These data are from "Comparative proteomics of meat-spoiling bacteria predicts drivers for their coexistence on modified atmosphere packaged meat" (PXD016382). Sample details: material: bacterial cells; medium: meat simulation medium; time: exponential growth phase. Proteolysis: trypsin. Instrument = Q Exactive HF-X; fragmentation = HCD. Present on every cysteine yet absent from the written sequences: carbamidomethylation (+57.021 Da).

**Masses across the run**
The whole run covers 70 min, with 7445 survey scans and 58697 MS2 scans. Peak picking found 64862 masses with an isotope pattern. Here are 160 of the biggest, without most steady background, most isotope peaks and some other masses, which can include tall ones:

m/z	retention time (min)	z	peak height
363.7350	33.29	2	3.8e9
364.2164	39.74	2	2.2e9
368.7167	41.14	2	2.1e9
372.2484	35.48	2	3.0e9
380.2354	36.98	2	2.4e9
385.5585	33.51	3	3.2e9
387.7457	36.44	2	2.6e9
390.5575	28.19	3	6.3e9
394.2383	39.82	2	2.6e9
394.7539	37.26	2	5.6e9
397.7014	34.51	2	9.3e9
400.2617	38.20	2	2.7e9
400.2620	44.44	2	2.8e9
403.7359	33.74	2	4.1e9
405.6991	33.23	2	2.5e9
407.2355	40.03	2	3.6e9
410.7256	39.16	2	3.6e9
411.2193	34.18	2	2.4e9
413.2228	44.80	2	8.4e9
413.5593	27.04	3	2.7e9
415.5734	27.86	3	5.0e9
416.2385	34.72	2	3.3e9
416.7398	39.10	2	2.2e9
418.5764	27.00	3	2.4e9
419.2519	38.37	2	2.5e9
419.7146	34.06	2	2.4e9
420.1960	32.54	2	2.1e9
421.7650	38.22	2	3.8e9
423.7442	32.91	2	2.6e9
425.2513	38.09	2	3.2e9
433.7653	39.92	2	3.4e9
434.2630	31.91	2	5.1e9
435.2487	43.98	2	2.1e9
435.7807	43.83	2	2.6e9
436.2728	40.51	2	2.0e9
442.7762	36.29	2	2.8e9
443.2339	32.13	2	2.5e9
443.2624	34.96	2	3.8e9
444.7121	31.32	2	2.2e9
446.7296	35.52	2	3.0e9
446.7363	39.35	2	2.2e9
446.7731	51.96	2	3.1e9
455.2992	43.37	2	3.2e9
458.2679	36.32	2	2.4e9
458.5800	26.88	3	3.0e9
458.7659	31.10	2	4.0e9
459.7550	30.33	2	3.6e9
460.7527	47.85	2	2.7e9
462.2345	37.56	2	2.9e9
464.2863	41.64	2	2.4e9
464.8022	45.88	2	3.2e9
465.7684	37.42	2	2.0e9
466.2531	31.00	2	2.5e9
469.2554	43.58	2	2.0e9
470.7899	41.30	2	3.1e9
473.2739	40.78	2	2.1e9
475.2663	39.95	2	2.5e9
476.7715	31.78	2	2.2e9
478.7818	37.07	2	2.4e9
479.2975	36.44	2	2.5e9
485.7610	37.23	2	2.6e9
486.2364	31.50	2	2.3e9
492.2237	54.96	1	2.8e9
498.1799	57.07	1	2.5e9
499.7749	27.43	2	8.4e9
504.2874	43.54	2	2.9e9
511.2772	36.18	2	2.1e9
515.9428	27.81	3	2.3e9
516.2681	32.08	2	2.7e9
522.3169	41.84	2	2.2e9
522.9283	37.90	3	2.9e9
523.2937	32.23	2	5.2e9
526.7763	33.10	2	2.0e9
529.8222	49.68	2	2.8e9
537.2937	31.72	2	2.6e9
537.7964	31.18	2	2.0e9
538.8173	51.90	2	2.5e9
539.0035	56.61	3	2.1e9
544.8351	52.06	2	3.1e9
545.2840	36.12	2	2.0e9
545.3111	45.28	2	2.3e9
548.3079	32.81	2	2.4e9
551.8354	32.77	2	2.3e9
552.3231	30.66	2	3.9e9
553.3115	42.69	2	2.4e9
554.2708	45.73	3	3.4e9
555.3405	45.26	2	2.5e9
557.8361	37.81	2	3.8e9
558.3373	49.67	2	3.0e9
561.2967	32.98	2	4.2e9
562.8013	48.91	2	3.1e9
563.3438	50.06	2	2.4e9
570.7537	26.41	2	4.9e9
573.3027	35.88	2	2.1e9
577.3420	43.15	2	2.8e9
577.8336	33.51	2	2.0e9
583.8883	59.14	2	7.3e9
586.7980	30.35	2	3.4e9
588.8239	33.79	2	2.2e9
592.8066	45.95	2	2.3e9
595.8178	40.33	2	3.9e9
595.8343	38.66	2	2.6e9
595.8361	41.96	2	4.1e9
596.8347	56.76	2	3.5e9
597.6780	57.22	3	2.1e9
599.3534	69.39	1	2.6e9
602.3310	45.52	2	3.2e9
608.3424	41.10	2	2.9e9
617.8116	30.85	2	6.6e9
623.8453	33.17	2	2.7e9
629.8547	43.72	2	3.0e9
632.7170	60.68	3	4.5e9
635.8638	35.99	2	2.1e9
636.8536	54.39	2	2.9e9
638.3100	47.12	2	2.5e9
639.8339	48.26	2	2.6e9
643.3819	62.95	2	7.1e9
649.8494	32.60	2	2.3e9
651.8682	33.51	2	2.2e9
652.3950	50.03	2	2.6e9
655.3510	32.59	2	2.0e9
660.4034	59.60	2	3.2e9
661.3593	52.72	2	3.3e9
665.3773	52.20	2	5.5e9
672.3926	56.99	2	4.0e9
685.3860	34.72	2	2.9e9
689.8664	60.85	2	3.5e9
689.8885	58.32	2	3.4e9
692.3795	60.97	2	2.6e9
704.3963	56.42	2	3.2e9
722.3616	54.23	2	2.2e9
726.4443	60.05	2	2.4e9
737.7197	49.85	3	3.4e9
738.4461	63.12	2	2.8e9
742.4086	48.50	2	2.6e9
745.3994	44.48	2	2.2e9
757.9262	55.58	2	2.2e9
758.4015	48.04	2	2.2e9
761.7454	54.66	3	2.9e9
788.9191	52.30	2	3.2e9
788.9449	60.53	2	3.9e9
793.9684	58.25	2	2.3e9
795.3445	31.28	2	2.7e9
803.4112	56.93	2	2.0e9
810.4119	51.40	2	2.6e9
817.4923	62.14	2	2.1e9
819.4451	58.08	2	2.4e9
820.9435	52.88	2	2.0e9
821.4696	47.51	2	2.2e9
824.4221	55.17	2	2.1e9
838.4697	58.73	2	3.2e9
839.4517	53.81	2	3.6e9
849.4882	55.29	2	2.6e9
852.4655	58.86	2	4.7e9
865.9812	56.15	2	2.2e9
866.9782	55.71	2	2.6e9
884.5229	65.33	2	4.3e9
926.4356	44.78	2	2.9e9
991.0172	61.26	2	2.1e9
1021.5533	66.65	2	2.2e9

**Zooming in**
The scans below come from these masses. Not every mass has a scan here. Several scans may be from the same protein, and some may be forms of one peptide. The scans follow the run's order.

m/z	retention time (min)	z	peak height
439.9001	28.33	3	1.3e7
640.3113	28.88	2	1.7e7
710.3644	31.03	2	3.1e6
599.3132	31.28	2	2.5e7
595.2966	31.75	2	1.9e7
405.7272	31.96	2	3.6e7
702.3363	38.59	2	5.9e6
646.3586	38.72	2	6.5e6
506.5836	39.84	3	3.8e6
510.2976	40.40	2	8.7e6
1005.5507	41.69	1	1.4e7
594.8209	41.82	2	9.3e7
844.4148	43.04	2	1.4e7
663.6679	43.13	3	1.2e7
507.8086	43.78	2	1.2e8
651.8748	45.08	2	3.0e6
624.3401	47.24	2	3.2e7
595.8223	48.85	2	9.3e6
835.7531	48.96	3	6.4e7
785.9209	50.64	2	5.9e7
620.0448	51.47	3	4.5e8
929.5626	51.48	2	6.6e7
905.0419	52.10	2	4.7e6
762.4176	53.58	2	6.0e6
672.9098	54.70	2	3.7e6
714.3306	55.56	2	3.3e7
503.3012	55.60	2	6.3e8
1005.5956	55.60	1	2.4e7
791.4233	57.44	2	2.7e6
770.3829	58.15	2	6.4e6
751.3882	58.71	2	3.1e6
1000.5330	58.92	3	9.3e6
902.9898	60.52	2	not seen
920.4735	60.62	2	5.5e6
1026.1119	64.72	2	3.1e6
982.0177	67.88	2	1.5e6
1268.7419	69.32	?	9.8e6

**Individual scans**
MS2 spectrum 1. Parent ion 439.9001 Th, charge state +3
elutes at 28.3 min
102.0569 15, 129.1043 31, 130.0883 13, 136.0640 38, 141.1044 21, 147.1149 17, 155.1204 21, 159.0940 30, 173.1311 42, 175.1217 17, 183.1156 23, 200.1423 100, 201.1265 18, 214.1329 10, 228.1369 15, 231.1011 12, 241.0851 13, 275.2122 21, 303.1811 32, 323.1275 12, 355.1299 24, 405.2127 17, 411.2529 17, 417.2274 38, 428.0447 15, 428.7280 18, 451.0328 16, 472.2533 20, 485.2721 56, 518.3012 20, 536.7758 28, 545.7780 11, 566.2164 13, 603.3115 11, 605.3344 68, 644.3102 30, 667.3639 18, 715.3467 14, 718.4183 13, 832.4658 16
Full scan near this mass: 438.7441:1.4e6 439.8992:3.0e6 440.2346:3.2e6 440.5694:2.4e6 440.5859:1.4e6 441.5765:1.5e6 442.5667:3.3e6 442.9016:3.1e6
Assigned peaks:
m/z 147.1149: y1
m/z 275.2122: y2
m/z 518.3012: y4
m/z 605.3344: y5
m/z 718.4183: y6
m/z 832.4658: y7
m/z 545.7780: y9^2+
m/z 228.1369: b2
m/z 129.1043: y1-18
m/z 130.0883: y1-17
m/z 472.2533: y8-18^2+
m/z 536.7758: y9-18^2+
m/z 200.1423: a2
m/z 102.0569: immonium E
Rank 1: NIEENISNEKK [0.99]
Source protein: Alanine racemase (CNY62_09360, A0A1D2LLD6)

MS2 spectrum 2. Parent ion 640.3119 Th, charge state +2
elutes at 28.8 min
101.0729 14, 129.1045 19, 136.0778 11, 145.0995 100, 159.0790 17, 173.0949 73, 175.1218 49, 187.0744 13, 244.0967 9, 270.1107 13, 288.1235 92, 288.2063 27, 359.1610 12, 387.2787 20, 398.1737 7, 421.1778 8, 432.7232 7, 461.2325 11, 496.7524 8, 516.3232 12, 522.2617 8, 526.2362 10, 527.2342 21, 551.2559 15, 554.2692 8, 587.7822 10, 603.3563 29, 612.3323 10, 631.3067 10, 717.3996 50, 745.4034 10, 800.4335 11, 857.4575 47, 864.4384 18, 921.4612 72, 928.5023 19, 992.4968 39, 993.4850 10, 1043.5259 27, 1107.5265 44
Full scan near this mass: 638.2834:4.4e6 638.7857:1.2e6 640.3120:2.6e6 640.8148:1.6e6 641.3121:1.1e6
Assigned peaks:
m/z 175.1218: y1
m/z 288.2063: y2
m/z 387.2787: y3
m/z 516.3232: y4
m/z 603.3563: y5
m/z 717.3996: y6
m/z 864.4384: y7
m/z 432.7232: y7^2+
m/z 921.4612: y8
m/z 461.2325: y8^2+
m/z 992.4968: y9
m/z 496.7524: y9^2+
m/z 1107.5265: y10
m/z 554.2692: y10^2+
m/z 173.0949: b2
m/z 288.1235: b3
m/z 359.1610: b4
m/z 800.4335: y7-64
m/z 857.4575: y8-64
m/z 928.5023: y9-64
m/z 1043.5259: y10-64
m/z 270.1107: b3-18
m/z 398.1737: b5-18
m/z 145.0995: a2
m/z 631.3067: precursor-18^2+
m/z 159.0790: AD-28 internal
m/z 187.0744: AD internal
m/z 244.0967: DAG internal
Rank 1: TADAGM(ox)NSEVIR [0.99]
Source protein: Bifunctional protein FolD (folD, A0A1D2L758)

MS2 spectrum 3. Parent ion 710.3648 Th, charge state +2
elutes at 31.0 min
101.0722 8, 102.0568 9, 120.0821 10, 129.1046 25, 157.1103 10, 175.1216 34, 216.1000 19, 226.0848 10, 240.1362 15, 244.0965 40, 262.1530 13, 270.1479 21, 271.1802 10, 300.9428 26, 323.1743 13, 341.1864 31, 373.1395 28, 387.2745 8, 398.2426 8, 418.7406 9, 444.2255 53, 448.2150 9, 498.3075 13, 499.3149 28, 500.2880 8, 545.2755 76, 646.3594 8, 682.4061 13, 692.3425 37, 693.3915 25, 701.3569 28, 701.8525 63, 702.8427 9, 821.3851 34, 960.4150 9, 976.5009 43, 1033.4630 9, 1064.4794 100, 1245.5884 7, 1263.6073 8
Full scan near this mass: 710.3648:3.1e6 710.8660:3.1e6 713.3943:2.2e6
Assigned peaks:
m/z 175.1216: y1
m/z 387.2745: y3
m/z 976.5009: y9
m/z 1263.6073: y12
m/z 444.2255: b4
m/z 1033.4630: b10
m/z 1245.5884: b12
m/z 157.1103: y1-18
m/z 271.1802: y2-17
m/z 498.3075: y4-18
m/z 701.3569: precursor-18^2+
m/z 701.8525: precursor-17^2+
m/z 244.0965: DAG internal
m/z 102.0568: immonium E
Rank 1: RTADAGMNSEVIR [0.90]
Source protein: Bifunctional protein FolD (folD, A0A1D2L758)

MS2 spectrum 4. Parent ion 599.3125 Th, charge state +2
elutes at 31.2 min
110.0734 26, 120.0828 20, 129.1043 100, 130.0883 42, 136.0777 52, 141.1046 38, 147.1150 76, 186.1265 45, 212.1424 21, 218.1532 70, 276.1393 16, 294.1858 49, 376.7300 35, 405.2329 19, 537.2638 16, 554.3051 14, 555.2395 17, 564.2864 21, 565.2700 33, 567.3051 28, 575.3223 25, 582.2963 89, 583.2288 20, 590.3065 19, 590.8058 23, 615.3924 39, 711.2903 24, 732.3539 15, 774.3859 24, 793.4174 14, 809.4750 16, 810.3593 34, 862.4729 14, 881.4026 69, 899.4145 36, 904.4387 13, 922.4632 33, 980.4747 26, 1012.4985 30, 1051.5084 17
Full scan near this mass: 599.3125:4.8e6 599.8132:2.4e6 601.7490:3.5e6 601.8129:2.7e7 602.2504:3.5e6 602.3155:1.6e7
Assigned peaks:
m/z 147.1150: y1
m/z 218.1532: y2
m/z 615.3924: y7
m/z 376.7300: y8^2+
m/z 809.4750: y9
m/z 583.2288: b6
m/z 711.2903: b8
m/z 810.3593: b9
m/z 881.4026: b10
m/z 980.4747: b11
m/z 1051.5084: b12
m/z 129.1043: y1-18
m/z 130.0883: y1-17
m/z 555.2395: a6
m/z 590.3065: precursor-18^2+
m/z 590.8058: precursor-17^2+
m/z 110.0734: immonium H
m/z 136.0777: immonium Y
Rank 1: AN(-nh3)GYGHGAVAVAK [0.70]
Source protein: Alanine racemase (CNY62_09360, A0A1D2LLD6), if the peptide is right

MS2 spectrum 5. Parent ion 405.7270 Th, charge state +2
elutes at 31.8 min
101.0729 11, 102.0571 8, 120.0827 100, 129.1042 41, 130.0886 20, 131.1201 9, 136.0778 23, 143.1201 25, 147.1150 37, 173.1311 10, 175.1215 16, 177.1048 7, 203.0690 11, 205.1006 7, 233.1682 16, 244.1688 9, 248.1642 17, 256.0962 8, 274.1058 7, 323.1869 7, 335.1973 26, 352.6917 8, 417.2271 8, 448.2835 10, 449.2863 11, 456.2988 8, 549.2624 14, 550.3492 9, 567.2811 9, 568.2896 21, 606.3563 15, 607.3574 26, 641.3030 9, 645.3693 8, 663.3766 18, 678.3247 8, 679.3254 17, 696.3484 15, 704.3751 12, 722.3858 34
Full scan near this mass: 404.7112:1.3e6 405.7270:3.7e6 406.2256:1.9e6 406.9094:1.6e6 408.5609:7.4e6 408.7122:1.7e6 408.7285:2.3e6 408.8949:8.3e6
Assigned peaks:
m/z 147.1150: y1
m/z 248.1642: y2
m/z 335.1973: y3
m/z 448.2835: y4
m/z 606.3563: y6
m/z 663.3766: y7
m/z 205.1006: b2
m/z 129.1042: y1-18
m/z 130.0886: y1-17
m/z 645.3693: y7-18
m/z 323.1869: y7-18^2+
m/z 177.1048: a2
m/z 120.0827: immonium F
Rank 1: FGTGLSTK [0.99]
Source protein: Phage protein (CNY62_01480, A0A1D2LQH7)

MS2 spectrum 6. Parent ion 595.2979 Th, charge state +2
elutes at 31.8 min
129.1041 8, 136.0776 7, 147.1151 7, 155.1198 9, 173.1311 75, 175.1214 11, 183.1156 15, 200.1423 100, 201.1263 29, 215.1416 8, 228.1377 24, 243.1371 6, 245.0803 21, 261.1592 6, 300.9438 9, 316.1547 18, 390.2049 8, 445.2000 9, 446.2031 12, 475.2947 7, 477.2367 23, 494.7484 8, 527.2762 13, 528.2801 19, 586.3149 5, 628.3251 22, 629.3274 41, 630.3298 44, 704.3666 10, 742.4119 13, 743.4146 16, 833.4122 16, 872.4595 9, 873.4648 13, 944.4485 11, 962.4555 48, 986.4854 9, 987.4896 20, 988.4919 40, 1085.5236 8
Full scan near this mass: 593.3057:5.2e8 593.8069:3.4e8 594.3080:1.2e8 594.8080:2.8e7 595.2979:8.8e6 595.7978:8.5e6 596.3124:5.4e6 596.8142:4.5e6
Against scan 1, this peptide measures about 128.10 Da lighter. The peaks in common include that scan's b2 and y1. Moved by the same mass: that scan's y4 to 390.2049 (y3 here), y5 to 477.2367 (y4 here), y7 to 704.3666 (y6 here).
Assigned peaks:
m/z 147.1151: y1
m/z 390.2049: y3
m/z 477.2367: y4
m/z 704.3666: y6
m/z 833.4122: y7
m/z 962.4555: y8
m/z 228.1377: b2
m/z 129.1041: y1-18
m/z 944.4485: y8-18
m/z 200.1423: a2
Rank 1: NIEENISNEK [0.99]
Source protein: Alanine racemase (CNY62_09360, A0A1D2LLD6)

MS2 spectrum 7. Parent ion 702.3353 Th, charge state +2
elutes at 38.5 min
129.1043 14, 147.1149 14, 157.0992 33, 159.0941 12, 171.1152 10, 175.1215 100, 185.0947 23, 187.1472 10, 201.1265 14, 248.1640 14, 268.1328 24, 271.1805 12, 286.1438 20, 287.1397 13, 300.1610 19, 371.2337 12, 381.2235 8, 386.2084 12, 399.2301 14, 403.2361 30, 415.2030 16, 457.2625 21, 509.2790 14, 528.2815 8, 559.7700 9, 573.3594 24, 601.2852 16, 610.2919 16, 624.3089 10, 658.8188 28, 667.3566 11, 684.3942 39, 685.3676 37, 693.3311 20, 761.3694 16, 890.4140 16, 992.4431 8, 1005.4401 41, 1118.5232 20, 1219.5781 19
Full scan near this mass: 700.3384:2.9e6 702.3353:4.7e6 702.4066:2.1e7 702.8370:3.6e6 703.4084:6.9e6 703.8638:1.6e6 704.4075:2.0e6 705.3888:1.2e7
Assigned peaks:
m/z 147.1149: y1
m/z 248.1640: y2
m/z 509.2790: y4
m/z 624.3089: y5
m/z 761.3694: y6
m/z 890.4140: y7
m/z 1005.4401: y8
m/z 1118.5232: y9
m/z 559.7700: y9^2+
m/z 1219.5781: y10
m/z 610.2919: y10^2+
m/z 658.8188: y11^2+
m/z 185.0947: b2
m/z 286.1438: b3
m/z 399.2301: b4
m/z 129.1043: y1-18
m/z 601.2852: y10-18^2+
m/z 268.1328: b3-18
m/z 157.0992: a2
m/z 371.2337: a4
m/z 693.3311: precursor-18^2+
Rank 1: SPTIDEHDFNTK [0.99]
Source protein: Translation initiation factor IF-3 (infC, A0A291KE11)

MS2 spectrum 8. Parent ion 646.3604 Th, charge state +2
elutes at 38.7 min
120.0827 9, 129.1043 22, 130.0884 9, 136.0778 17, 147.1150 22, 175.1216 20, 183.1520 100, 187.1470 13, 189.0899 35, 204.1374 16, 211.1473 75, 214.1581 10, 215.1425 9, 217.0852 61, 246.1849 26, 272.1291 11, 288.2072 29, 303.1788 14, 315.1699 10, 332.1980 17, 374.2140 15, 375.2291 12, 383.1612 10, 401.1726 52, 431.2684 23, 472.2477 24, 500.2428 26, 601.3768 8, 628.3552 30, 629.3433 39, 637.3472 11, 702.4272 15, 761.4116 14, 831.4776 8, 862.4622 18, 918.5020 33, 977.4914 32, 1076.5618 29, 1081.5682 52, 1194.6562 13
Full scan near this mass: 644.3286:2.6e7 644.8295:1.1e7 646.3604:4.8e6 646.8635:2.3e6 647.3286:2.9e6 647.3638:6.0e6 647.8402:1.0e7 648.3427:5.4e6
Assigned peaks:
m/z 147.1150: y1
m/z 204.1374: y2
m/z 332.1980: y3
m/z 431.2684: y4
m/z 601.3768: y6
m/z 702.4272: y7
m/z 831.4776: y8
m/z 918.5020: y9
m/z 1081.5682: y10
m/z 1194.6562: y11
m/z 211.1473: b2
m/z 374.2140: b3
m/z 129.1043: y1-18
m/z 130.0884: y1-17
m/z 315.1699: y3-17
m/z 183.1520: a2
m/z 637.3472: precursor-18^2+
m/z 189.0899: SE-28 internal
m/z 217.0852: SE internal
m/z 136.0778: immonium Y
Rank 1: PLYSETAVVQGK [0.99]
Source protein: Hydroxymethylglutaryl-CoA synthase (mvaS, A0A1D2L756)

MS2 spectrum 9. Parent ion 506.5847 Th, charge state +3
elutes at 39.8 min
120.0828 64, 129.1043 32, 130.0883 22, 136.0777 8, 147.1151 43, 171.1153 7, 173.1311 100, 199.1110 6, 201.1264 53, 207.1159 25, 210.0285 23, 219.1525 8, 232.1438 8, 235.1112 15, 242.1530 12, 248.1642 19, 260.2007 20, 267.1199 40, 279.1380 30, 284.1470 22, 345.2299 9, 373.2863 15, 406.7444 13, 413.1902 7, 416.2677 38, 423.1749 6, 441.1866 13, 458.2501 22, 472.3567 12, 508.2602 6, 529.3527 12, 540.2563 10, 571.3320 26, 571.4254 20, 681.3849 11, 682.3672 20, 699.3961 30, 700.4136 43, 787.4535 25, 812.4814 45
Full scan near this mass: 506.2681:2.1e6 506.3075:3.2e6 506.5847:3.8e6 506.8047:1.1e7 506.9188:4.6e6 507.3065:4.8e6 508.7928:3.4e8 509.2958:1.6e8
Assigned peaks: nothing assigned
Rank 1: no reliable match

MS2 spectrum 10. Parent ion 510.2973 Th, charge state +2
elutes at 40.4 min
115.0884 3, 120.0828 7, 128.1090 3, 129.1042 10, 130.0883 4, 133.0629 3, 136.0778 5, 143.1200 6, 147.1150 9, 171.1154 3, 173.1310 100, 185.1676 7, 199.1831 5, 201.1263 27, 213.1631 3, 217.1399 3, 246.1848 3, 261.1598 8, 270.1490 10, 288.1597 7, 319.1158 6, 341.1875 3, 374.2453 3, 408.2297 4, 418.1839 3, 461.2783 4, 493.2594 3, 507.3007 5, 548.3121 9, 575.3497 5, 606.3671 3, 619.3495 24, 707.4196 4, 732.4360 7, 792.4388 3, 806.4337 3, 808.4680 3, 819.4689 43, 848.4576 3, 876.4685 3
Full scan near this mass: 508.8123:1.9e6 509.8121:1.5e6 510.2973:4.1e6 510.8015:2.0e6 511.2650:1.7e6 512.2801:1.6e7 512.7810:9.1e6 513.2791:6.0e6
Assigned peaks:
m/z 147.1150: y1
m/z 261.1598: y2
m/z 374.2453: y3
m/z 461.2783: y4
m/z 548.3121: y5
m/z 619.3495: y6
m/z 732.4360: y7
m/z 819.4689: y8
m/z 201.1263: b2
m/z 288.1597: b3
m/z 129.1042: y1-18
m/z 130.0883: y1-17
m/z 270.1490: b3-18
m/z 173.1310: a2
Rank 1: SISIASSLNK [0.99]
Source protein: N-acetyltransferase (CNY62_03080, A0A1D2LWG5)

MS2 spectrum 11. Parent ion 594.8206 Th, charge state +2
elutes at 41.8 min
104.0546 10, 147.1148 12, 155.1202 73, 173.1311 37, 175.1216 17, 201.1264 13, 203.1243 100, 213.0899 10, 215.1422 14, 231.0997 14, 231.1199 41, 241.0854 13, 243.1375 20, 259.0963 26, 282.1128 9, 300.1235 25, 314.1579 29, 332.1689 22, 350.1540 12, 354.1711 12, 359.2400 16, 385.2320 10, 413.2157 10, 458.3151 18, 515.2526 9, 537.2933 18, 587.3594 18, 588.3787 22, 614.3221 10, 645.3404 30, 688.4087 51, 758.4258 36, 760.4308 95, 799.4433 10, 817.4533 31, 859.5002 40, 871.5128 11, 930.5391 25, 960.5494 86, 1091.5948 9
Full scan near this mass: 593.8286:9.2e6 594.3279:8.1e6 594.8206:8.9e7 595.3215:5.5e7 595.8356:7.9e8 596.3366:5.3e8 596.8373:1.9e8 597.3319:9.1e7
Assigned peaks:
m/z 175.1216: y1
m/z 645.3404: y5
m/z 758.4258: y6
m/z 871.5128: y7
m/z 300.1235: b3-18
Rank 1: DTTLINENIR [0.90]
Source protein: Translation initiation factor IF-3 (infC, A0A291KE11)
Looks chimeric with: EELETEVAIR/2 at m/z 594.81, with b2 259.0963, y4 458.3151, y5 587.3594, y6 688.4087, y7 817.4533, y8 930.5391

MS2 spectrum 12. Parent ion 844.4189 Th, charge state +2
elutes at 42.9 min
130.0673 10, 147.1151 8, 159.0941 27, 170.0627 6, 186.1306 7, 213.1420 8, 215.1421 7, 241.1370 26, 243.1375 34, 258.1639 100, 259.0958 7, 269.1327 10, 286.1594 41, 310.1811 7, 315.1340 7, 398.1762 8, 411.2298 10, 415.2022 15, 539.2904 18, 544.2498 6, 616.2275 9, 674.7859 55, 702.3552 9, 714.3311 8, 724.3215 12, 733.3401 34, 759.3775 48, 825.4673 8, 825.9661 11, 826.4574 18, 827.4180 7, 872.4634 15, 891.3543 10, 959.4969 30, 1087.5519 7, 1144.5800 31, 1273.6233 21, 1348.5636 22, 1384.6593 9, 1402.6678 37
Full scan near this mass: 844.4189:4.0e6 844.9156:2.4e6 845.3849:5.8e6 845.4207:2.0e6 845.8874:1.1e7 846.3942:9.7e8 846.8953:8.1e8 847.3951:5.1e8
Assigned peaks:
m/z 147.1151: y1
m/z 310.1811: y2
m/z 411.2298: y3
m/z 539.2904: y5
m/z 702.3552: y6
m/z 759.3775: y7
m/z 872.4634: y8
m/z 959.4969: y9
m/z 1087.5519: y10
m/z 1144.5800: y11
m/z 1273.6233: y12
m/z 1402.6678: y13
m/z 286.1594: b2
m/z 415.2022: b3
m/z 544.2498: b4
m/z 1384.6593: y13-18
m/z 258.1639: a2
m/z 259.0958: EE internal
m/z 315.1340: EGQ internal
m/z 159.0941: immonium W
Rank 1: WVEEGQSIGYGATYK [0.90]
Source protein: Alanine racemase (CNY62_09360, A0A1D2LLD6)

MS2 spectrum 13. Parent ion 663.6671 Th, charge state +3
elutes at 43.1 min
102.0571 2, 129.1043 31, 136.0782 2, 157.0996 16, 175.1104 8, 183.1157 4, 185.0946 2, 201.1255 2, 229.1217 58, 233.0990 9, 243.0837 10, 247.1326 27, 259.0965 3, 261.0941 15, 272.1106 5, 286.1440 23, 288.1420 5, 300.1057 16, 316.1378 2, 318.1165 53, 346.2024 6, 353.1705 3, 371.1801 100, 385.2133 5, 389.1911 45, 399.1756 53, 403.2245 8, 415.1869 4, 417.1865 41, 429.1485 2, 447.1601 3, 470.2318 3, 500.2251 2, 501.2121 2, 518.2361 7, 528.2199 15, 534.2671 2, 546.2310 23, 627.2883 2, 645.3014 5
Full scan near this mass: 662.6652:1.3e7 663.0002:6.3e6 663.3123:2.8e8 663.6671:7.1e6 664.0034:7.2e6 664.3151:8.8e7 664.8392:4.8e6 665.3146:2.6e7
Assigned peaks:
m/z 136.0782: immonium Y
Rank 1: QVVEELSPDHYPYEGVK [0.60]
Source protein: Dihydrofolate reductase (CNY62_05085, A0A1D2LP81), if the peptide is right

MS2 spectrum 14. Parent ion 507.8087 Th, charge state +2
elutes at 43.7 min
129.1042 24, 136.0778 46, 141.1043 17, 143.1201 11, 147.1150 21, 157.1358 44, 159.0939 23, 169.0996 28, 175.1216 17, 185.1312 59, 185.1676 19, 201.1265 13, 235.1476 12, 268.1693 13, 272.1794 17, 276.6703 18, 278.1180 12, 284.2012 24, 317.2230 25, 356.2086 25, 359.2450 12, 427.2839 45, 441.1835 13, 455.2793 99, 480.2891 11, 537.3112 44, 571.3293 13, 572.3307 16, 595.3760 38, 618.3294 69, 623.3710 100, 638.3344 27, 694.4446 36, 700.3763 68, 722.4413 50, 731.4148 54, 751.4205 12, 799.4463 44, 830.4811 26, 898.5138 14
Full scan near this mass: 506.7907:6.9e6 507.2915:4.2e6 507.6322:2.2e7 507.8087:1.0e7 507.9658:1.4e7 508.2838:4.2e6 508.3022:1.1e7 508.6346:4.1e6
Assigned peaks:
m/z 175.1216: y1
m/z 359.2450: y3
m/z 618.3294: y6
m/z 731.4148: y7
m/z 830.4811: y8
m/z 185.1312: b2
m/z 284.2012: b3
m/z 157.1358: a2
Rank 1: ALVIGSDIAR [0.99]
Source protein: Hydroxymethylglutaryl-CoA synthase (mvaS, A0A1D2L756)
Looks chimeric with: RAGAVPAVVYGYGIK/3 at m/z 507.63, with y1 147.1150, y3 317.2230, b4 356.2086, b5 455.2793, y4 480.2891, y5 537.3112, b7 623.3710, y6 700.3763, b8 722.4413, y7 799.4463, y8 898.5138

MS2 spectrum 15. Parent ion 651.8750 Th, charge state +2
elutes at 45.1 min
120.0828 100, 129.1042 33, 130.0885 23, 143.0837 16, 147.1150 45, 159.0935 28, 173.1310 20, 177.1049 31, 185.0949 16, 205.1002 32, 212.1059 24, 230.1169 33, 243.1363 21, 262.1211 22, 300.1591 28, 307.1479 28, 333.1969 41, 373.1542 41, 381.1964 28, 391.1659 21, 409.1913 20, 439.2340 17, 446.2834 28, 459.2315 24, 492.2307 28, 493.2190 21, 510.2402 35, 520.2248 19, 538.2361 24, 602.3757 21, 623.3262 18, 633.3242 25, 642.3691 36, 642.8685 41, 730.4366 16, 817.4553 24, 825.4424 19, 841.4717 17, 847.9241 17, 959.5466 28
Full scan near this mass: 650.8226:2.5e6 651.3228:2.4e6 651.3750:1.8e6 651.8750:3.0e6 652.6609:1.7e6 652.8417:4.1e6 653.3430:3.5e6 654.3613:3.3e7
Assigned peaks:
m/z 147.1150: y1
m/z 333.1969: y2
m/z 446.2834: y3
m/z 602.3757: y5
m/z 730.4366: y6
m/z 959.5466: y8
m/z 230.1169: b2
m/z 129.1042: y1-18
m/z 130.0885: y1-17
m/z 841.4717: y7-17
m/z 212.1059: b2-18
m/z 642.3691: precursor-18^2+
m/z 159.0935: immonium W
m/z 642.8685: precursor-18^2+ isotope
Rank 1: QTLTQQGVLWK selected as M+1 [0.99]
Source protein: Dithiol-disulfide isomerase (BTBSAS_90032, A0A2X0R2K8)

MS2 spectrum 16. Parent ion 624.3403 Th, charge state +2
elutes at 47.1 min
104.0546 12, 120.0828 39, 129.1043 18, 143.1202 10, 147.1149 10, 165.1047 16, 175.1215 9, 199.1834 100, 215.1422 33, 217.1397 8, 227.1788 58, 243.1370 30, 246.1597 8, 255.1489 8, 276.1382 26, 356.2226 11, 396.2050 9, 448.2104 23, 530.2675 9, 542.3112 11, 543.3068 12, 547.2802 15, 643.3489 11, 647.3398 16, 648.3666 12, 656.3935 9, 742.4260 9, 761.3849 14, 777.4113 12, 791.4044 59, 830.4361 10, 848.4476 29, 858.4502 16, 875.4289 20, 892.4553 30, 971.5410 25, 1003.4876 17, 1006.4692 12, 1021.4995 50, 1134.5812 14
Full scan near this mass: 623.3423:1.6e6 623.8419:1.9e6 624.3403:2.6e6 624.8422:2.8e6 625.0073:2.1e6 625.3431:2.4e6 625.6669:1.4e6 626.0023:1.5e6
Assigned peaks:
m/z 147.1149: y1
m/z 448.2104: y4
m/z 547.2802: y5
m/z 791.4044: y7
m/z 396.2050: y7^2+
m/z 892.4553: y8
m/z 1021.4995: y9
m/z 1134.5812: y10
m/z 227.1788: b2
m/z 356.2226: b3
m/z 129.1043: y1-18
m/z 875.4289: y8-17
m/z 1003.4876: y9-18
m/z 199.1834: a2
m/z 215.1422: LE-28 internal
m/z 243.1370: LE internal
m/z 530.2675: PFVGE internal
m/z 120.0828: immonium F
Rank 1: ILETPFVGEDK [0.99]
Source protein: Probable endonuclease 4 (nfo, A0A1D2KD27)

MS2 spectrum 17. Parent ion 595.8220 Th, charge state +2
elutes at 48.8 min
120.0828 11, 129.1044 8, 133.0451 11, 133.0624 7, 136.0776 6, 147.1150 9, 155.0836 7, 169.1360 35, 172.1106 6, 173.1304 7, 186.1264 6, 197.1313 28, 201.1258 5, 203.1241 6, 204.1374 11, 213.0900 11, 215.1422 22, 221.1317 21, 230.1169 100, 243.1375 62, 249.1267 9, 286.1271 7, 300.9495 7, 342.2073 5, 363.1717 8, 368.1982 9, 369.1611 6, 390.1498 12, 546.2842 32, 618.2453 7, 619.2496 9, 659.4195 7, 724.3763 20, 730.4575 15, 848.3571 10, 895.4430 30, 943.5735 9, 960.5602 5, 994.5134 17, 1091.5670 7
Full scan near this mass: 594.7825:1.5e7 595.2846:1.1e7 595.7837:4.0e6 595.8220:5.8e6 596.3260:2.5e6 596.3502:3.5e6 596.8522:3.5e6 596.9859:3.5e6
Assigned peaks:
m/z 147.1150: y1
m/z 204.1374: y2
m/z 724.3763: y6
m/z 895.4430: y8
m/z 994.5134: y9
m/z 1091.5670: y10
m/z 546.2842: y10^2+
m/z 197.1313: b2
m/z 129.1044: y1-18
m/z 186.1264: y2-18
m/z 169.1360: a2
m/z 368.1982: PVGN internal
m/z 120.0828: immonium F
Rank 1: VPVGNPFFEGK [0.99]
Source protein: Regulator (rnyF, A0A1D2LH24)
Looks chimeric with: TFNVALASQIK/2 at m/z 596.35, with b2 249.1267, b3 363.1717, y6 659.4195, y7 730.4575, y9 943.5735

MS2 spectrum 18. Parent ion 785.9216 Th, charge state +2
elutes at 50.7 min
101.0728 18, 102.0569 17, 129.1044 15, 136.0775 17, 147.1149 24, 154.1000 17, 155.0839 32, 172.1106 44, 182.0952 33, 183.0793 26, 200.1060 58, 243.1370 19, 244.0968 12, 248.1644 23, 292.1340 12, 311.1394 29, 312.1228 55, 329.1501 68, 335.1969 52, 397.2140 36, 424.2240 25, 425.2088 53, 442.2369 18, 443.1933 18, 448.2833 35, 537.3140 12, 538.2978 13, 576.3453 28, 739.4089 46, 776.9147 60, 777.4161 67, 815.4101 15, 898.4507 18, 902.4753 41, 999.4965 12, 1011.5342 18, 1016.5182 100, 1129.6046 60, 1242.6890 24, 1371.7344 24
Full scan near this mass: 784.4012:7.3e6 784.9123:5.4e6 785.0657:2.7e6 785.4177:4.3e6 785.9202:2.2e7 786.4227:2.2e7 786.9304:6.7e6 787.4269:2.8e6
Assigned peaks:
m/z 147.1149: y1
m/z 248.1644: y2
m/z 335.1969: y3
m/z 448.2833: y4
m/z 576.3453: y5
m/z 739.4089: y6
m/z 902.4753: y7
m/z 1016.5182: y8
m/z 1129.6046: y9
m/z 1242.6890: y10
m/z 1371.7344: y11
m/z 200.1060: b2
m/z 329.1501: b3
m/z 442.2369: b4
m/z 129.1044: y1-18
m/z 999.4965: y8-17
m/z 182.0952: b2-18
m/z 183.0793: b2-17
m/z 311.1394: b3-18
m/z 312.1228: b3-17
m/z 424.2240: b4-18
m/z 425.2088: b4-17
m/z 537.3140: b5-18
m/z 538.2978: b5-17
m/z 815.4101: b7-17
m/z 101.0728: a1
m/z 172.1106: a2
m/z 776.9147: precursor-18^2+
m/z 243.1370: EL internal
m/z 292.1340: YQ internal
m/z 102.0569: immonium E
m/z 136.0775: immonium Y
m/z 777.4161: precursor-18^2+ isotope
Rank 1: QAELLNYYQLSTK [0.99]
Source protein: Hydroxymethylglutaryl-CoA synthase (mvaS, A0A1D2L756)

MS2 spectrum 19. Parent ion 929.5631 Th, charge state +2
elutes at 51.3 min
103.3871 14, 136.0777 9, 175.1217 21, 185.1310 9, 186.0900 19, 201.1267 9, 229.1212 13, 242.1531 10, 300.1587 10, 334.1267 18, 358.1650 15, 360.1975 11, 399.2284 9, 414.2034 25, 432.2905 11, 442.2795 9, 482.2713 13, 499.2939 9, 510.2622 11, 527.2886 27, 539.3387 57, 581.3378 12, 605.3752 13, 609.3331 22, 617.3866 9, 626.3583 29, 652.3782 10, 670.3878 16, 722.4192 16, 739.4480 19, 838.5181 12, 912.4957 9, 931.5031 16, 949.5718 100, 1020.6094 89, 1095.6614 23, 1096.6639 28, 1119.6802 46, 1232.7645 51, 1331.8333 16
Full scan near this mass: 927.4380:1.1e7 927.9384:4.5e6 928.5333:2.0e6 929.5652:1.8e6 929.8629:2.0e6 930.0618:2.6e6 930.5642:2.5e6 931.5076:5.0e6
Assigned peaks:
m/z 175.1217: y1
m/z 442.2795: y4
m/z 539.3387: y5
m/z 949.5718: y9
m/z 1020.6094: y10
m/z 1119.6802: y11
m/z 1232.7645: y12
m/z 1331.8333: y13
m/z 186.0900: b2
m/z 414.2034: b4
m/z 527.2886: b5
m/z 626.3583: b6
m/z 739.4480: b7
m/z 838.5181: b8
m/z 510.2622: b5-17
m/z 609.3331: b6-17
m/z 722.4192: b7-17
m/z 499.2939: a5
m/z 201.1267: LD-28 internal
m/z 229.1212: LD internal
Rank 1: ANLDLVLVAPNAKPPVAR [0.99]
Source protein: Translation initiation factor IF-3 (infC, A0A291KE11)

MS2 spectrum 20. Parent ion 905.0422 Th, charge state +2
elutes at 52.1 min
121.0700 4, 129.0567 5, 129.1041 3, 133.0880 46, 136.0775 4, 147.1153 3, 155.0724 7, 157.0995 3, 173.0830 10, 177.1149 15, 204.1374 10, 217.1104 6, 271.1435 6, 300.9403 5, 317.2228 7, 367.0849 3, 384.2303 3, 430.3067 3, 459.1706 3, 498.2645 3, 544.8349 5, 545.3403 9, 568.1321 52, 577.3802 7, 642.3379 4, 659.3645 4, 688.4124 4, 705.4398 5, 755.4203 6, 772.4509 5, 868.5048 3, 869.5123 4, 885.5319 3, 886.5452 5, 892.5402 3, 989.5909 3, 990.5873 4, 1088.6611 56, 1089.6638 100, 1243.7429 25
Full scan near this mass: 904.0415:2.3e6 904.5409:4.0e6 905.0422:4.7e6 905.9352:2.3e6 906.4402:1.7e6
Assigned peaks: nothing assigned
Rank 1: unknown

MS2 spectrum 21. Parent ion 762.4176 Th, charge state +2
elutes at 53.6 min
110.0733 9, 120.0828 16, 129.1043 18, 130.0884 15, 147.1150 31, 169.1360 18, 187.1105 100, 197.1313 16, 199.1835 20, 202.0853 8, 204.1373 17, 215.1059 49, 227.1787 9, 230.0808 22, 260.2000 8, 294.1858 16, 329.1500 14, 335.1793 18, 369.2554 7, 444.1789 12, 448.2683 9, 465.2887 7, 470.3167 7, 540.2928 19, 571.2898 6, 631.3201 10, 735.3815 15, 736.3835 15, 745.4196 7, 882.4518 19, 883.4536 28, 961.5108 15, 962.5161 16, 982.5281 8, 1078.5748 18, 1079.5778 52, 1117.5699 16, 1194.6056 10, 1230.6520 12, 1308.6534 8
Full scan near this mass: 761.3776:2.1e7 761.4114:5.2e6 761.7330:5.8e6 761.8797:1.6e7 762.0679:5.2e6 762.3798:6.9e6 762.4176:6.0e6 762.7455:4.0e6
Assigned peaks:
m/z 147.1150: y1
m/z 294.1858: y2
m/z 470.3167: b4
m/z 1117.5699: b9
m/z 1230.6520: b10
m/z 129.1043: y1-18
m/z 130.0884: y1-17
m/z 120.0828: immonium F
Rank 1: RLSIPEYEELFK [0.90]
Source protein: Hydroxymethylglutaryl-CoA synthase (mvaS, A0A1D2L756)
Looks chimeric with: DVNDPVFSAEIMGK/2 at m/z 761.38, with y2 204.1373, b2 215.1059, b3 329.1500, y3 335.1793, b4 444.1789, y4 448.2683, y7 735.3815, y8 882.4518, y10 1078.5748

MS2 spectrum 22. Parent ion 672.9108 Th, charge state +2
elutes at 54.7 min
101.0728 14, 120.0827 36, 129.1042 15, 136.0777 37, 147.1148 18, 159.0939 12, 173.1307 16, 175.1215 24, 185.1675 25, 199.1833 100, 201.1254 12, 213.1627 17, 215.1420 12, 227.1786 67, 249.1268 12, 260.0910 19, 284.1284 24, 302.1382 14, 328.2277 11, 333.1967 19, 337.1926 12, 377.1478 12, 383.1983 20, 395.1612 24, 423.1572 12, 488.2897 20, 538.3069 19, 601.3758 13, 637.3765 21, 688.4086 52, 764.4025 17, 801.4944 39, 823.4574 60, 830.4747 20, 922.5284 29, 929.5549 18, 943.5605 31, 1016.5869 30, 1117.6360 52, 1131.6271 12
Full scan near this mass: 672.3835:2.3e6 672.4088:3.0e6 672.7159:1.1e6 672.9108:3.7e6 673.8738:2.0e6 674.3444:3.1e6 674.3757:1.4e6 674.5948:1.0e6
Assigned peaks:
m/z 175.1215: y1
m/z 488.2897: y4
m/z 601.3758: y5
m/z 688.4086: y6
m/z 801.4944: y7
m/z 929.5549: y8
m/z 1016.5869: y9
m/z 1117.6360: y10
m/z 227.1786: b2
m/z 328.2277: b3
m/z 199.1833: a2
m/z 173.1307: LS-28 internal
m/z 201.1254: LS internal
m/z 215.1420: LT internal
m/z 101.0728: immonium Q
Rank 1: LLTSQLSLALER selected as M+1 [0.99]
Source protein: histidine kinase (kdpD, A0A1D2KNF9)

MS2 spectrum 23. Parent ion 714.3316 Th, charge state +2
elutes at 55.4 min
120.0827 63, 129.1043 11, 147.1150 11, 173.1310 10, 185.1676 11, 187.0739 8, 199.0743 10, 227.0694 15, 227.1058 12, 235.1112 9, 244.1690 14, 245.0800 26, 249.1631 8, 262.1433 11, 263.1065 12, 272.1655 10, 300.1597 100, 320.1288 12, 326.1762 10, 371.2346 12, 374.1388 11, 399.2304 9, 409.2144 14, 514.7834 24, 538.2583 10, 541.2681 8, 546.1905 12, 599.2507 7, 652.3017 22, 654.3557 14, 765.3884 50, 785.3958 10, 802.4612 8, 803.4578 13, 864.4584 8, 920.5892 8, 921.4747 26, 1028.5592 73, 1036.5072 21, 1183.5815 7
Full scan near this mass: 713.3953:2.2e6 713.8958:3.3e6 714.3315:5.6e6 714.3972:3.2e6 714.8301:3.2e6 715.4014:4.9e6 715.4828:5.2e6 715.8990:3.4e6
Assigned peaks:
m/z 147.1150: y1
m/z 262.1433: y2
m/z 409.2144: y3
m/z 538.2583: y4
m/z 652.3017: y5
m/z 765.3884: y6
m/z 864.4584: y7
m/z 921.4747: y8
m/z 1036.5072: y9
m/z 1183.5815: y10
m/z 245.0800: b2
m/z 129.1043: y1-18
m/z 227.0694: b2-18
m/z 374.1388: b3-18
m/z 546.1905: b5-18
m/z 235.1112: DF-28 internal
m/z 263.1065: DF internal
m/z 320.1288: FDG internal
m/z 120.0827: immonium F
Rank 1: EDFDGVLNEFDK [0.99]
Source protein: Probable endonuclease 4 (nfo, A0A1D2KD27)

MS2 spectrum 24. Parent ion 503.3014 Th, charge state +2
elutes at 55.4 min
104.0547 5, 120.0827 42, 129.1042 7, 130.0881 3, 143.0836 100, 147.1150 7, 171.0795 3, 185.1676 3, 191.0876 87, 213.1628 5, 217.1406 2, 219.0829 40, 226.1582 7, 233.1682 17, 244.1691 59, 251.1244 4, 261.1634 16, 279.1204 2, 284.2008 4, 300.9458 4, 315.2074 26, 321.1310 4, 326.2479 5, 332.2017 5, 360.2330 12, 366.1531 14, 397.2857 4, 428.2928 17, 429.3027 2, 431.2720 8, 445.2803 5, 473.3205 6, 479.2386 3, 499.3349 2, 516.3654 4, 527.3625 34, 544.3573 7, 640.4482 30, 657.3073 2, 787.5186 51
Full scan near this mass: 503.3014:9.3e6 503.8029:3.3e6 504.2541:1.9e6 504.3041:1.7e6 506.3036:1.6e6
Assigned peaks:
m/z 147.1150: y1
m/z 244.1691: y2
m/z 315.2074: y3
m/z 428.2928: y4
m/z 527.3625: y5
m/z 640.4482: y6
m/z 787.5186: y7
m/z 219.0829: b2
m/z 366.1531: b3
m/z 479.2386: b4
m/z 129.1042: y1-18
m/z 130.0881: y1-17
m/z 226.1582: y2-18
m/z 191.0876: a2
m/z 185.1676: LV-28 internal
m/z 213.1628: LV internal
m/z 233.1682: FL-28 internal
m/z 251.1244: MF-28 internal
m/z 261.1634: FL internal
m/z 279.1204: MF internal
m/z 284.2008: VLA internal
m/z 326.2479: LVL internal
m/z 360.2330: FLV internal
m/z 397.2857: LVLA internal
m/z 473.3205: FLVL internal
m/z 104.0547: immonium M
m/z 120.0827: immonium F
Rank 1: SMFLVLAPK [0.99]
Source protein: Translation initiation factor IF-3 (infC, A0A291KE11)

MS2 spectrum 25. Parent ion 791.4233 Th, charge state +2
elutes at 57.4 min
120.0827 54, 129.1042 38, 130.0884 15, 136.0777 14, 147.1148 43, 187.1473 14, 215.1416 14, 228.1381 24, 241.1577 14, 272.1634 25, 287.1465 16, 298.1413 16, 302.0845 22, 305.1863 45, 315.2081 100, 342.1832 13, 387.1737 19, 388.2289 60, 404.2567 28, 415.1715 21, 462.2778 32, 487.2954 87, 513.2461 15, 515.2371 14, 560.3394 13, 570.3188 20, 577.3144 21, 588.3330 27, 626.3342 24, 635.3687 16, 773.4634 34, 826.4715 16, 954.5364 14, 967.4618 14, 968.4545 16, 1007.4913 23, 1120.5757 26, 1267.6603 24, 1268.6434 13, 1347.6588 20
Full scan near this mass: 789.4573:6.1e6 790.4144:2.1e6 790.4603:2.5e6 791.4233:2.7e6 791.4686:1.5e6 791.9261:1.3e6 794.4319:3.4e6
Assigned peaks:
m/z 147.1148: y1
m/z 315.2081: y3
m/z 462.2778: y4
m/z 826.4715: y7
m/z 954.5364: y8
m/z 287.1465: b2
m/z 515.2371: b4
m/z 1007.4913: b8
m/z 1120.5757: b9
m/z 129.1042: y1-18
m/z 130.0884: y1-17
m/z 342.1832: LNN internal
m/z 120.0827: immonium F
Rank 1: (ac)-MLNNLQHNIFPAK [0.99]
Source protein: Dithiol-disulfide isomerase (BTBSAS_90032, A0A2X0R2K8)

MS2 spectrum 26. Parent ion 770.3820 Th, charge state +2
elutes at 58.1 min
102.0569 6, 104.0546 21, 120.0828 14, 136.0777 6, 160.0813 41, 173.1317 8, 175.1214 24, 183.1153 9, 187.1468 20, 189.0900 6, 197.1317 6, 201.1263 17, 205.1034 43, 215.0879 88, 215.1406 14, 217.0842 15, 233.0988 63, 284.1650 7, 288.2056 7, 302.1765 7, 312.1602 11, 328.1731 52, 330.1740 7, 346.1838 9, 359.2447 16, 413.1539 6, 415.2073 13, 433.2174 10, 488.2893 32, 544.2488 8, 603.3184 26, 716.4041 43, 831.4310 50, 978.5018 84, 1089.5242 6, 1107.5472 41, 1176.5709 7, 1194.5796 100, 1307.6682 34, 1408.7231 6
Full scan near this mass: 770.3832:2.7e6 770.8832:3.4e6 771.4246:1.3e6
Assigned peaks:
m/z 175.1214: y1
m/z 288.2056: y2
m/z 359.2447: y3
m/z 488.2893: y4
m/z 603.3184: y5
m/z 716.4041: y6
m/z 831.4310: y7
m/z 978.5018: y8
m/z 1107.5472: y9
m/z 1194.5796: y10
m/z 1307.6682: y11
m/z 1408.7231: y12
m/z 233.0988: b2
m/z 346.1838: b3
m/z 433.2174: b4
m/z 1176.5709: y10-18
m/z 215.0879: b2-18
m/z 328.1731: b3-18
m/z 415.2073: b4-18
m/z 544.2488: b5-18
m/z 205.1034: a2
m/z 173.1317: LS-28 internal
m/z 183.1153: LS-18 internal
m/z 187.1468: TL-28 internal
m/z 189.0900: SE-28 internal
m/z 197.1317: TL-18 internal
m/z 201.1263: LS internal
m/z 215.1406: TL internal
m/z 217.0842: SE internal
m/z 284.1650: TLS-18 internal
m/z 302.1765: TLS internal
m/z 102.0569: immonium E
m/z 104.0546: immonium M
m/z 120.0828: immonium F
Rank 1: MTLSEFDLDEALR [0.99]
Source protein: histidine kinase (kdpD, A0A1D2KNF9)

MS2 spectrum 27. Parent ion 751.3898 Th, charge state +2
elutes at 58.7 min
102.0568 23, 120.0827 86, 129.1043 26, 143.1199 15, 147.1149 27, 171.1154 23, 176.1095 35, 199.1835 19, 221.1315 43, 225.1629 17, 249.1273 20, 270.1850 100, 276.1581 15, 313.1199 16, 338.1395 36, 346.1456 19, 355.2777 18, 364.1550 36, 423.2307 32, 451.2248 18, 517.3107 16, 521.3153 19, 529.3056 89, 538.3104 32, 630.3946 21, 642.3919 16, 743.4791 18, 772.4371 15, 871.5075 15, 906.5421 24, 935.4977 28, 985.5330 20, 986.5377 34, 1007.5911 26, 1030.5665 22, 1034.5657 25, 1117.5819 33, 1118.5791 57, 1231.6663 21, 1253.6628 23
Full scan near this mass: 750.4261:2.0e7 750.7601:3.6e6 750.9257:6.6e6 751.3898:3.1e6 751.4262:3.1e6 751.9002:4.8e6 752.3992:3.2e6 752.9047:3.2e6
Assigned peaks:
m/z 147.1149: y1
m/z 276.1581: y2
m/z 517.3107: y4
m/z 630.3946: y5
m/z 743.4791: y6
m/z 906.5421: y7
m/z 1007.5911: y8
m/z 1253.6628: y10
m/z 249.1273: b2
m/z 364.1550: b3
m/z 129.1043: y1-18
m/z 346.1456: b3-18
m/z 221.1315: a2
m/z 102.0568: immonium E
m/z 120.0827: immonium F
Rank 1: FTDMTYLLQLEK [0.90]
Source protein: Apea-like HEPN domain-containing protein (CNY62_01365, A0A1D2KDP7)
Looks chimeric with: LGVIMDVELPGVEK/2 at m/z 749.92, with b2 171.1154, b3 270.1850, y5 529.3056, y6 642.3919, y9 985.5330

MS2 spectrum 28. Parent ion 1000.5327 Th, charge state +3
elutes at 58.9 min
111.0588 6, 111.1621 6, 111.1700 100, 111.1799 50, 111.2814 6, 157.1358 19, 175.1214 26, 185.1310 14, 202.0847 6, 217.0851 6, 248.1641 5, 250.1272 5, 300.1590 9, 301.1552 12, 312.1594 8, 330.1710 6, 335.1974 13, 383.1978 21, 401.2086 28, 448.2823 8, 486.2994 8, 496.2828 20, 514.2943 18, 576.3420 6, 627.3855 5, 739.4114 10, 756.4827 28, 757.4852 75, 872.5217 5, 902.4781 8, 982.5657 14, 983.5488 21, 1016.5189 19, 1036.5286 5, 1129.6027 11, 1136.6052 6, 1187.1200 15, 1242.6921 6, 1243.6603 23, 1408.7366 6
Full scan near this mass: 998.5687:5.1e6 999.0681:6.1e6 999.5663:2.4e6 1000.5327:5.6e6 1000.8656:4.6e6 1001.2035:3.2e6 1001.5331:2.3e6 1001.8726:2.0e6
Relative to scan 18, the neutral mass is about 1428.75 Da heavier. The peaks in common include that scan's y3, y4, y5, y6, y7, y8, y9 and y10.
Assigned peaks:
m/z 248.1641: y2
m/z 335.1974: y3
m/z 448.2823: y4
m/z 576.3420: y5
m/z 739.4114: y6
m/z 902.4781: y7
m/z 1016.5189: y8
m/z 1129.6027: y9
m/z 1242.6921: y10
m/z 1036.5286: y17^2+
m/z 1187.1200: y20^2+
m/z 1243.6603: y21^2+
m/z 185.1310: b2
m/z 300.1590: b3
m/z 401.2086: b4
m/z 514.2943: b5
m/z 627.3855: b6
m/z 383.1978: b4-18
m/z 496.2828: b5-18
m/z 157.1358: a2
m/z 486.2994: a5
m/z 312.1594: LDT-18 internal
m/z 330.1710: LDT internal
Rank 1: ALDTIITTVDEEKQAELLNYYQLSTK [0.99]
Source protein: Hydroxymethylglutaryl-CoA synthase (mvaS, A0A1D2L756)

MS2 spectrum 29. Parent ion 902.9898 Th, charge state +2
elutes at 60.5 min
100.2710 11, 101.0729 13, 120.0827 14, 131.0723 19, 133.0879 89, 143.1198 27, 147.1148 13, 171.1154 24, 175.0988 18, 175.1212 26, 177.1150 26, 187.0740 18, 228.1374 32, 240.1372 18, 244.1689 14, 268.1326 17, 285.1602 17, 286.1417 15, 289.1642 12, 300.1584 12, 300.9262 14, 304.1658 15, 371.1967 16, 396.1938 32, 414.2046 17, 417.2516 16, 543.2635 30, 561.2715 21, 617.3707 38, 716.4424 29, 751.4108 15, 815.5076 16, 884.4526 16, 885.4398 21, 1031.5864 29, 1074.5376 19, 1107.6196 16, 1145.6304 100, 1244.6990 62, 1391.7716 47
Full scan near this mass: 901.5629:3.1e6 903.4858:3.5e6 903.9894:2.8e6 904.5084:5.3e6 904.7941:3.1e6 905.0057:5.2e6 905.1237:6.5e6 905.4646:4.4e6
Assigned peaks:
m/z 175.1212: y1
m/z 304.1658: y2
m/z 417.2516: y3
m/z 617.3707: y5
m/z 716.4424: y6
m/z 815.5076: y7
m/z 1031.5864: y9
m/z 1145.6304: y10
m/z 1244.6990: y11
m/z 1391.7716: y12
m/z 187.0740: b2
m/z 286.1417: b3
m/z 414.2046: b4
m/z 561.2715: b5
m/z 751.4108: y13-18^2+
m/z 268.1326: b3-18
m/z 396.1938: b4-18
m/z 543.2635: b5-18
m/z 228.1374: VQ internal
m/z 285.1602: GVQ internal
m/z 101.0729: immonium Q
m/z 120.0827: immonium F
Rank 1: EGVQFVNESVVSLIER [0.99]
Source protein: Dihydrofolate reductase (CNY62_05085, A0A1D2LP81)

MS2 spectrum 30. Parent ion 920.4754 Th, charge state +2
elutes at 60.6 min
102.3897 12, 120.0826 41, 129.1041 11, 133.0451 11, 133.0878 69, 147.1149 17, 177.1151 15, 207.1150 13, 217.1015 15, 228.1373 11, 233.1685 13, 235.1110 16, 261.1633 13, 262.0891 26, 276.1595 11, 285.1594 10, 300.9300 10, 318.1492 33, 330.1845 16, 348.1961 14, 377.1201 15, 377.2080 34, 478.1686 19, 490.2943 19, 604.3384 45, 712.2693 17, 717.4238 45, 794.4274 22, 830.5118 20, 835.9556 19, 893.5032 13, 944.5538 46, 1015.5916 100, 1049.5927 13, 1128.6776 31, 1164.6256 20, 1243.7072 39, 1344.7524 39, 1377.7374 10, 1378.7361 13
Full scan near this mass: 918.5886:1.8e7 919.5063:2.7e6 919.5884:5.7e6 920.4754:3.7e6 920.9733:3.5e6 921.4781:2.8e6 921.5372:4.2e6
Assigned peaks:
m/z 147.1149: y1
m/z 276.1595: y2
m/z 377.2080: y3
m/z 490.2943: y4
m/z 604.3384: y5
m/z 717.4238: y6
m/z 830.5118: y7
m/z 944.5538: y8
m/z 1015.5916: y9
m/z 1128.6776: y10
m/z 1243.7072: y11
m/z 1344.7524: y12
m/z 235.1110: b2
m/z 712.2693: b6
m/z 129.1041: y1-18
m/z 217.1015: b2-18
m/z 318.1492: b3-18
m/z 207.1150: a2
m/z 228.1373: NI internal
m/z 262.0891: TC internal
m/z 377.1201: CTD internal
m/z 478.1686: TCTD internal
m/z 120.0826: immonium F
m/z 133.0451: immonium C(cam)
Rank 1: FSTCTDIANILNLTEK [0.99]
Source protein: Dithiol-disulfide isomerase (BTBSAS_90032, A0A2X0R2K8)

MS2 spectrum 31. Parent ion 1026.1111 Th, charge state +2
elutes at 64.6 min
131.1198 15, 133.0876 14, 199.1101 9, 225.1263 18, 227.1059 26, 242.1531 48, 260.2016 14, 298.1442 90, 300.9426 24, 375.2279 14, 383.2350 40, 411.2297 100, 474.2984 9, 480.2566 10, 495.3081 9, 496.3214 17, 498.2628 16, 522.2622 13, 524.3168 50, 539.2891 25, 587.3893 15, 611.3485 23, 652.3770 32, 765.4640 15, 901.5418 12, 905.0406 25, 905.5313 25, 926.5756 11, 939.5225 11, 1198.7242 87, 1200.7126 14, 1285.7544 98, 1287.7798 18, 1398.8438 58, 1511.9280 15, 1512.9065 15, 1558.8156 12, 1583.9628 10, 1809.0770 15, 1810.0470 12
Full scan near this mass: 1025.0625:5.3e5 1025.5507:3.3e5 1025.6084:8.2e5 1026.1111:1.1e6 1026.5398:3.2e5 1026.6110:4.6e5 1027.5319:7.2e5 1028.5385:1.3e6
Assigned peaks: nothing assigned
Rank 1: unknown

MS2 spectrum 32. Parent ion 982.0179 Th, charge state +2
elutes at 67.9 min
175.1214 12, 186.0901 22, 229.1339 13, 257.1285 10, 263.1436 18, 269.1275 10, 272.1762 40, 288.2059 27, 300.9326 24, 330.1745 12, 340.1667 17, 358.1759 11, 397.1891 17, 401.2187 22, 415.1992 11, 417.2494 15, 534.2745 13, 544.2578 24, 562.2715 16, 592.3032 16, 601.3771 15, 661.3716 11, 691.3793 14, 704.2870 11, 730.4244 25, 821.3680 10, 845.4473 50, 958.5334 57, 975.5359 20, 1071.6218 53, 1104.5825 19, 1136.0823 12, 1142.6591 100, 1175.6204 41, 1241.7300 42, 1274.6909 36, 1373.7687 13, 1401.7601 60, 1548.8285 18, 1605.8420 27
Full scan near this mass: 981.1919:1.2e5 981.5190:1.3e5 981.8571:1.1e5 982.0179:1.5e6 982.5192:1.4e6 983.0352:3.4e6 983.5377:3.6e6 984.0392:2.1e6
Assigned peaks:
m/z 175.1214: y1
m/z 288.2059: y2
m/z 417.2494: y3
m/z 601.3771: y5
m/z 730.4244: y6
m/z 845.4473: y7
m/z 958.5334: y8
m/z 1071.6218: y9
m/z 1142.6591: y10
m/z 1241.7300: y11
m/z 1401.7601: y12
m/z 1548.8285: y13
m/z 1605.8420: y14
m/z 186.0901: b3
m/z 257.1285: b4
m/z 358.1759: b5
m/z 415.1992: b6
m/z 562.2715: b7
m/z 821.3680: b9
m/z 340.1667: b5-18
m/z 397.1891: b6-18
m/z 544.2578: b7-18
m/z 704.2870: b8-18
m/z 229.1339: a4
m/z 534.2745: a7
Rank 1: AGGATGFCVALLDEALELR [0.99]
Source protein: Alanine racemase (CNY62_09360, A0A1D2LLD6)

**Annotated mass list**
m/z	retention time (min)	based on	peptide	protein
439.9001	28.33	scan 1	NIEENISNEKK	Alanine racemase (A0A1D2LLD6)
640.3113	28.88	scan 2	TADAGM(ox)NSEVIR	folD
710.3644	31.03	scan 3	RTADAGMNSEVIR	folD
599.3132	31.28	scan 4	AN(-nh3)GYGHGAVAVAK (uncertain)	Alanine racemase (A0A1D2LLD6), if the peptide is right
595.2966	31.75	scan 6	NIEENISNEK	Alanine racemase (A0A1D2LLD6)
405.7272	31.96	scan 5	FGTGLSTK	Phage protein (A0A1D2LQH7)
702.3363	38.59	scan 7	SPTIDEHDFNTK	infC
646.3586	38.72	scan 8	PLYSETAVVQGK	mvaS
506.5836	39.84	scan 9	unknown	-
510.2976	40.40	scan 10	SISIASSLNK	N-acetyltransferase (A0A1D2LWG5)
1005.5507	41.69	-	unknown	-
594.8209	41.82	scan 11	DTTLINENIR	infC
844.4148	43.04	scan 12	WVEEGQSIGYGATYK	Alanine racemase (A0A1D2LLD6)
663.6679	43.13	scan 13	QVVEELSPDHYPYEGVK (uncertain)	Dihydrofolate reductase (A0A1D2LP81), if the peptide is right
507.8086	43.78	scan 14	ALVIGSDIAR	mvaS
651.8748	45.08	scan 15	QTLTQQGVLWK selected as M+1	Dithiol-disulfide isomerase (A0A2X0R2K8)
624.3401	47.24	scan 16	ILETPFVGEDK	nfo
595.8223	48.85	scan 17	VPVGNPFFEGK	rnyF
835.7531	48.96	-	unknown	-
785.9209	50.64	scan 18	QAELLNYYQLSTK	mvaS
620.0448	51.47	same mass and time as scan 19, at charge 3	ANLDLVLVAPNAKPPVAR	infC
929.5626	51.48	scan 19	ANLDLVLVAPNAKPPVAR	infC
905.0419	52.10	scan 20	unknown	-
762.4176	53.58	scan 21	RLSIPEYEELFK	mvaS
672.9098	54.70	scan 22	LLTSQLSLALER selected as M+1	kdpD
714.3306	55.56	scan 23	EDFDGVLNEFDK	nfo
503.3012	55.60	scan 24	SMFLVLAPK	infC
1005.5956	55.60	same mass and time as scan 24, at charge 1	SMFLVLAPK	infC
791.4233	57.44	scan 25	(ac)-MLNNLQHNIFPAK	Dithiol-disulfide isomerase (A0A2X0R2K8)
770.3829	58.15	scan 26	MTLSEFDLDEALR	kdpD
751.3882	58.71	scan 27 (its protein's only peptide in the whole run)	FTDMTYLLQLEK	Apea-like HEPN domain-containing protein (A0A1D2KDP7) (rests on one peptide)
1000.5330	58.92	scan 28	ALDTIITTVDEEKQAELLNYYQLSTK	mvaS
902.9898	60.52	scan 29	EGVQFVNESVVSLIER	Dihydrofolate reductase (A0A1D2LP81)
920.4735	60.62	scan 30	FSTCTDIANILNLTEK	Dithiol-disulfide isomerase (A0A2X0R2K8)
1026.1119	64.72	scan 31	unknown	-
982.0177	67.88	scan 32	AGGATGFCVALLDEALELR	Alanine racemase (A0A1D2LLD6)
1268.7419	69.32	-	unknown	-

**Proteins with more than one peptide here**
- Scans 1, 6, 12 and 32: 4 peptides of Alanine racemase (CNY62_09360, A0A1D2LLD6). These scans cover residues 17-27, 57-75 and 257-271 of its 371 residues. Scan 4 may belong here too.
- Scans 2 and 3: 2 peptides of Bifunctional protein FolD (folD, A0A1D2L758). These scans cover residues 56-68 of its 283 residues.
- Scans 7, 11, 19 and 24: 4 peptides of Translation initiation factor IF-3 (infC, A0A291KE11). These scans cover residues 27-36, 65-82, 115-126 and 184-192 of its 194 residues.
- Scans 8, 14, 18, 21 and 28: 5 peptides of Hydroxymethylglutaryl-CoA synthase (mvaS, A0A1D2L756). These scans cover residues 133-142, 188-199, 243-268 and 341-352 of its 388 residues.
- Scans 15, 25 and 30: 3 peptides of Dithiol-disulfide isomerase (BTBSAS_90032, A0A2X0R2K8). These scans cover residues 1-13, 209-224 and 241-251 of its 260 residues.
- Scans 16 and 23: 2 peptides of Probable endonuclease 4 (nfo, A0A1D2KD27). These scans cover residues 192-203 and 257-267 of its 297 residues.
- Scans 22 and 26: 2 peptides of histidine kinase (kdpD, A0A1D2KNF9). These scans cover residues 90-102 and 638-649 of its 895 residues.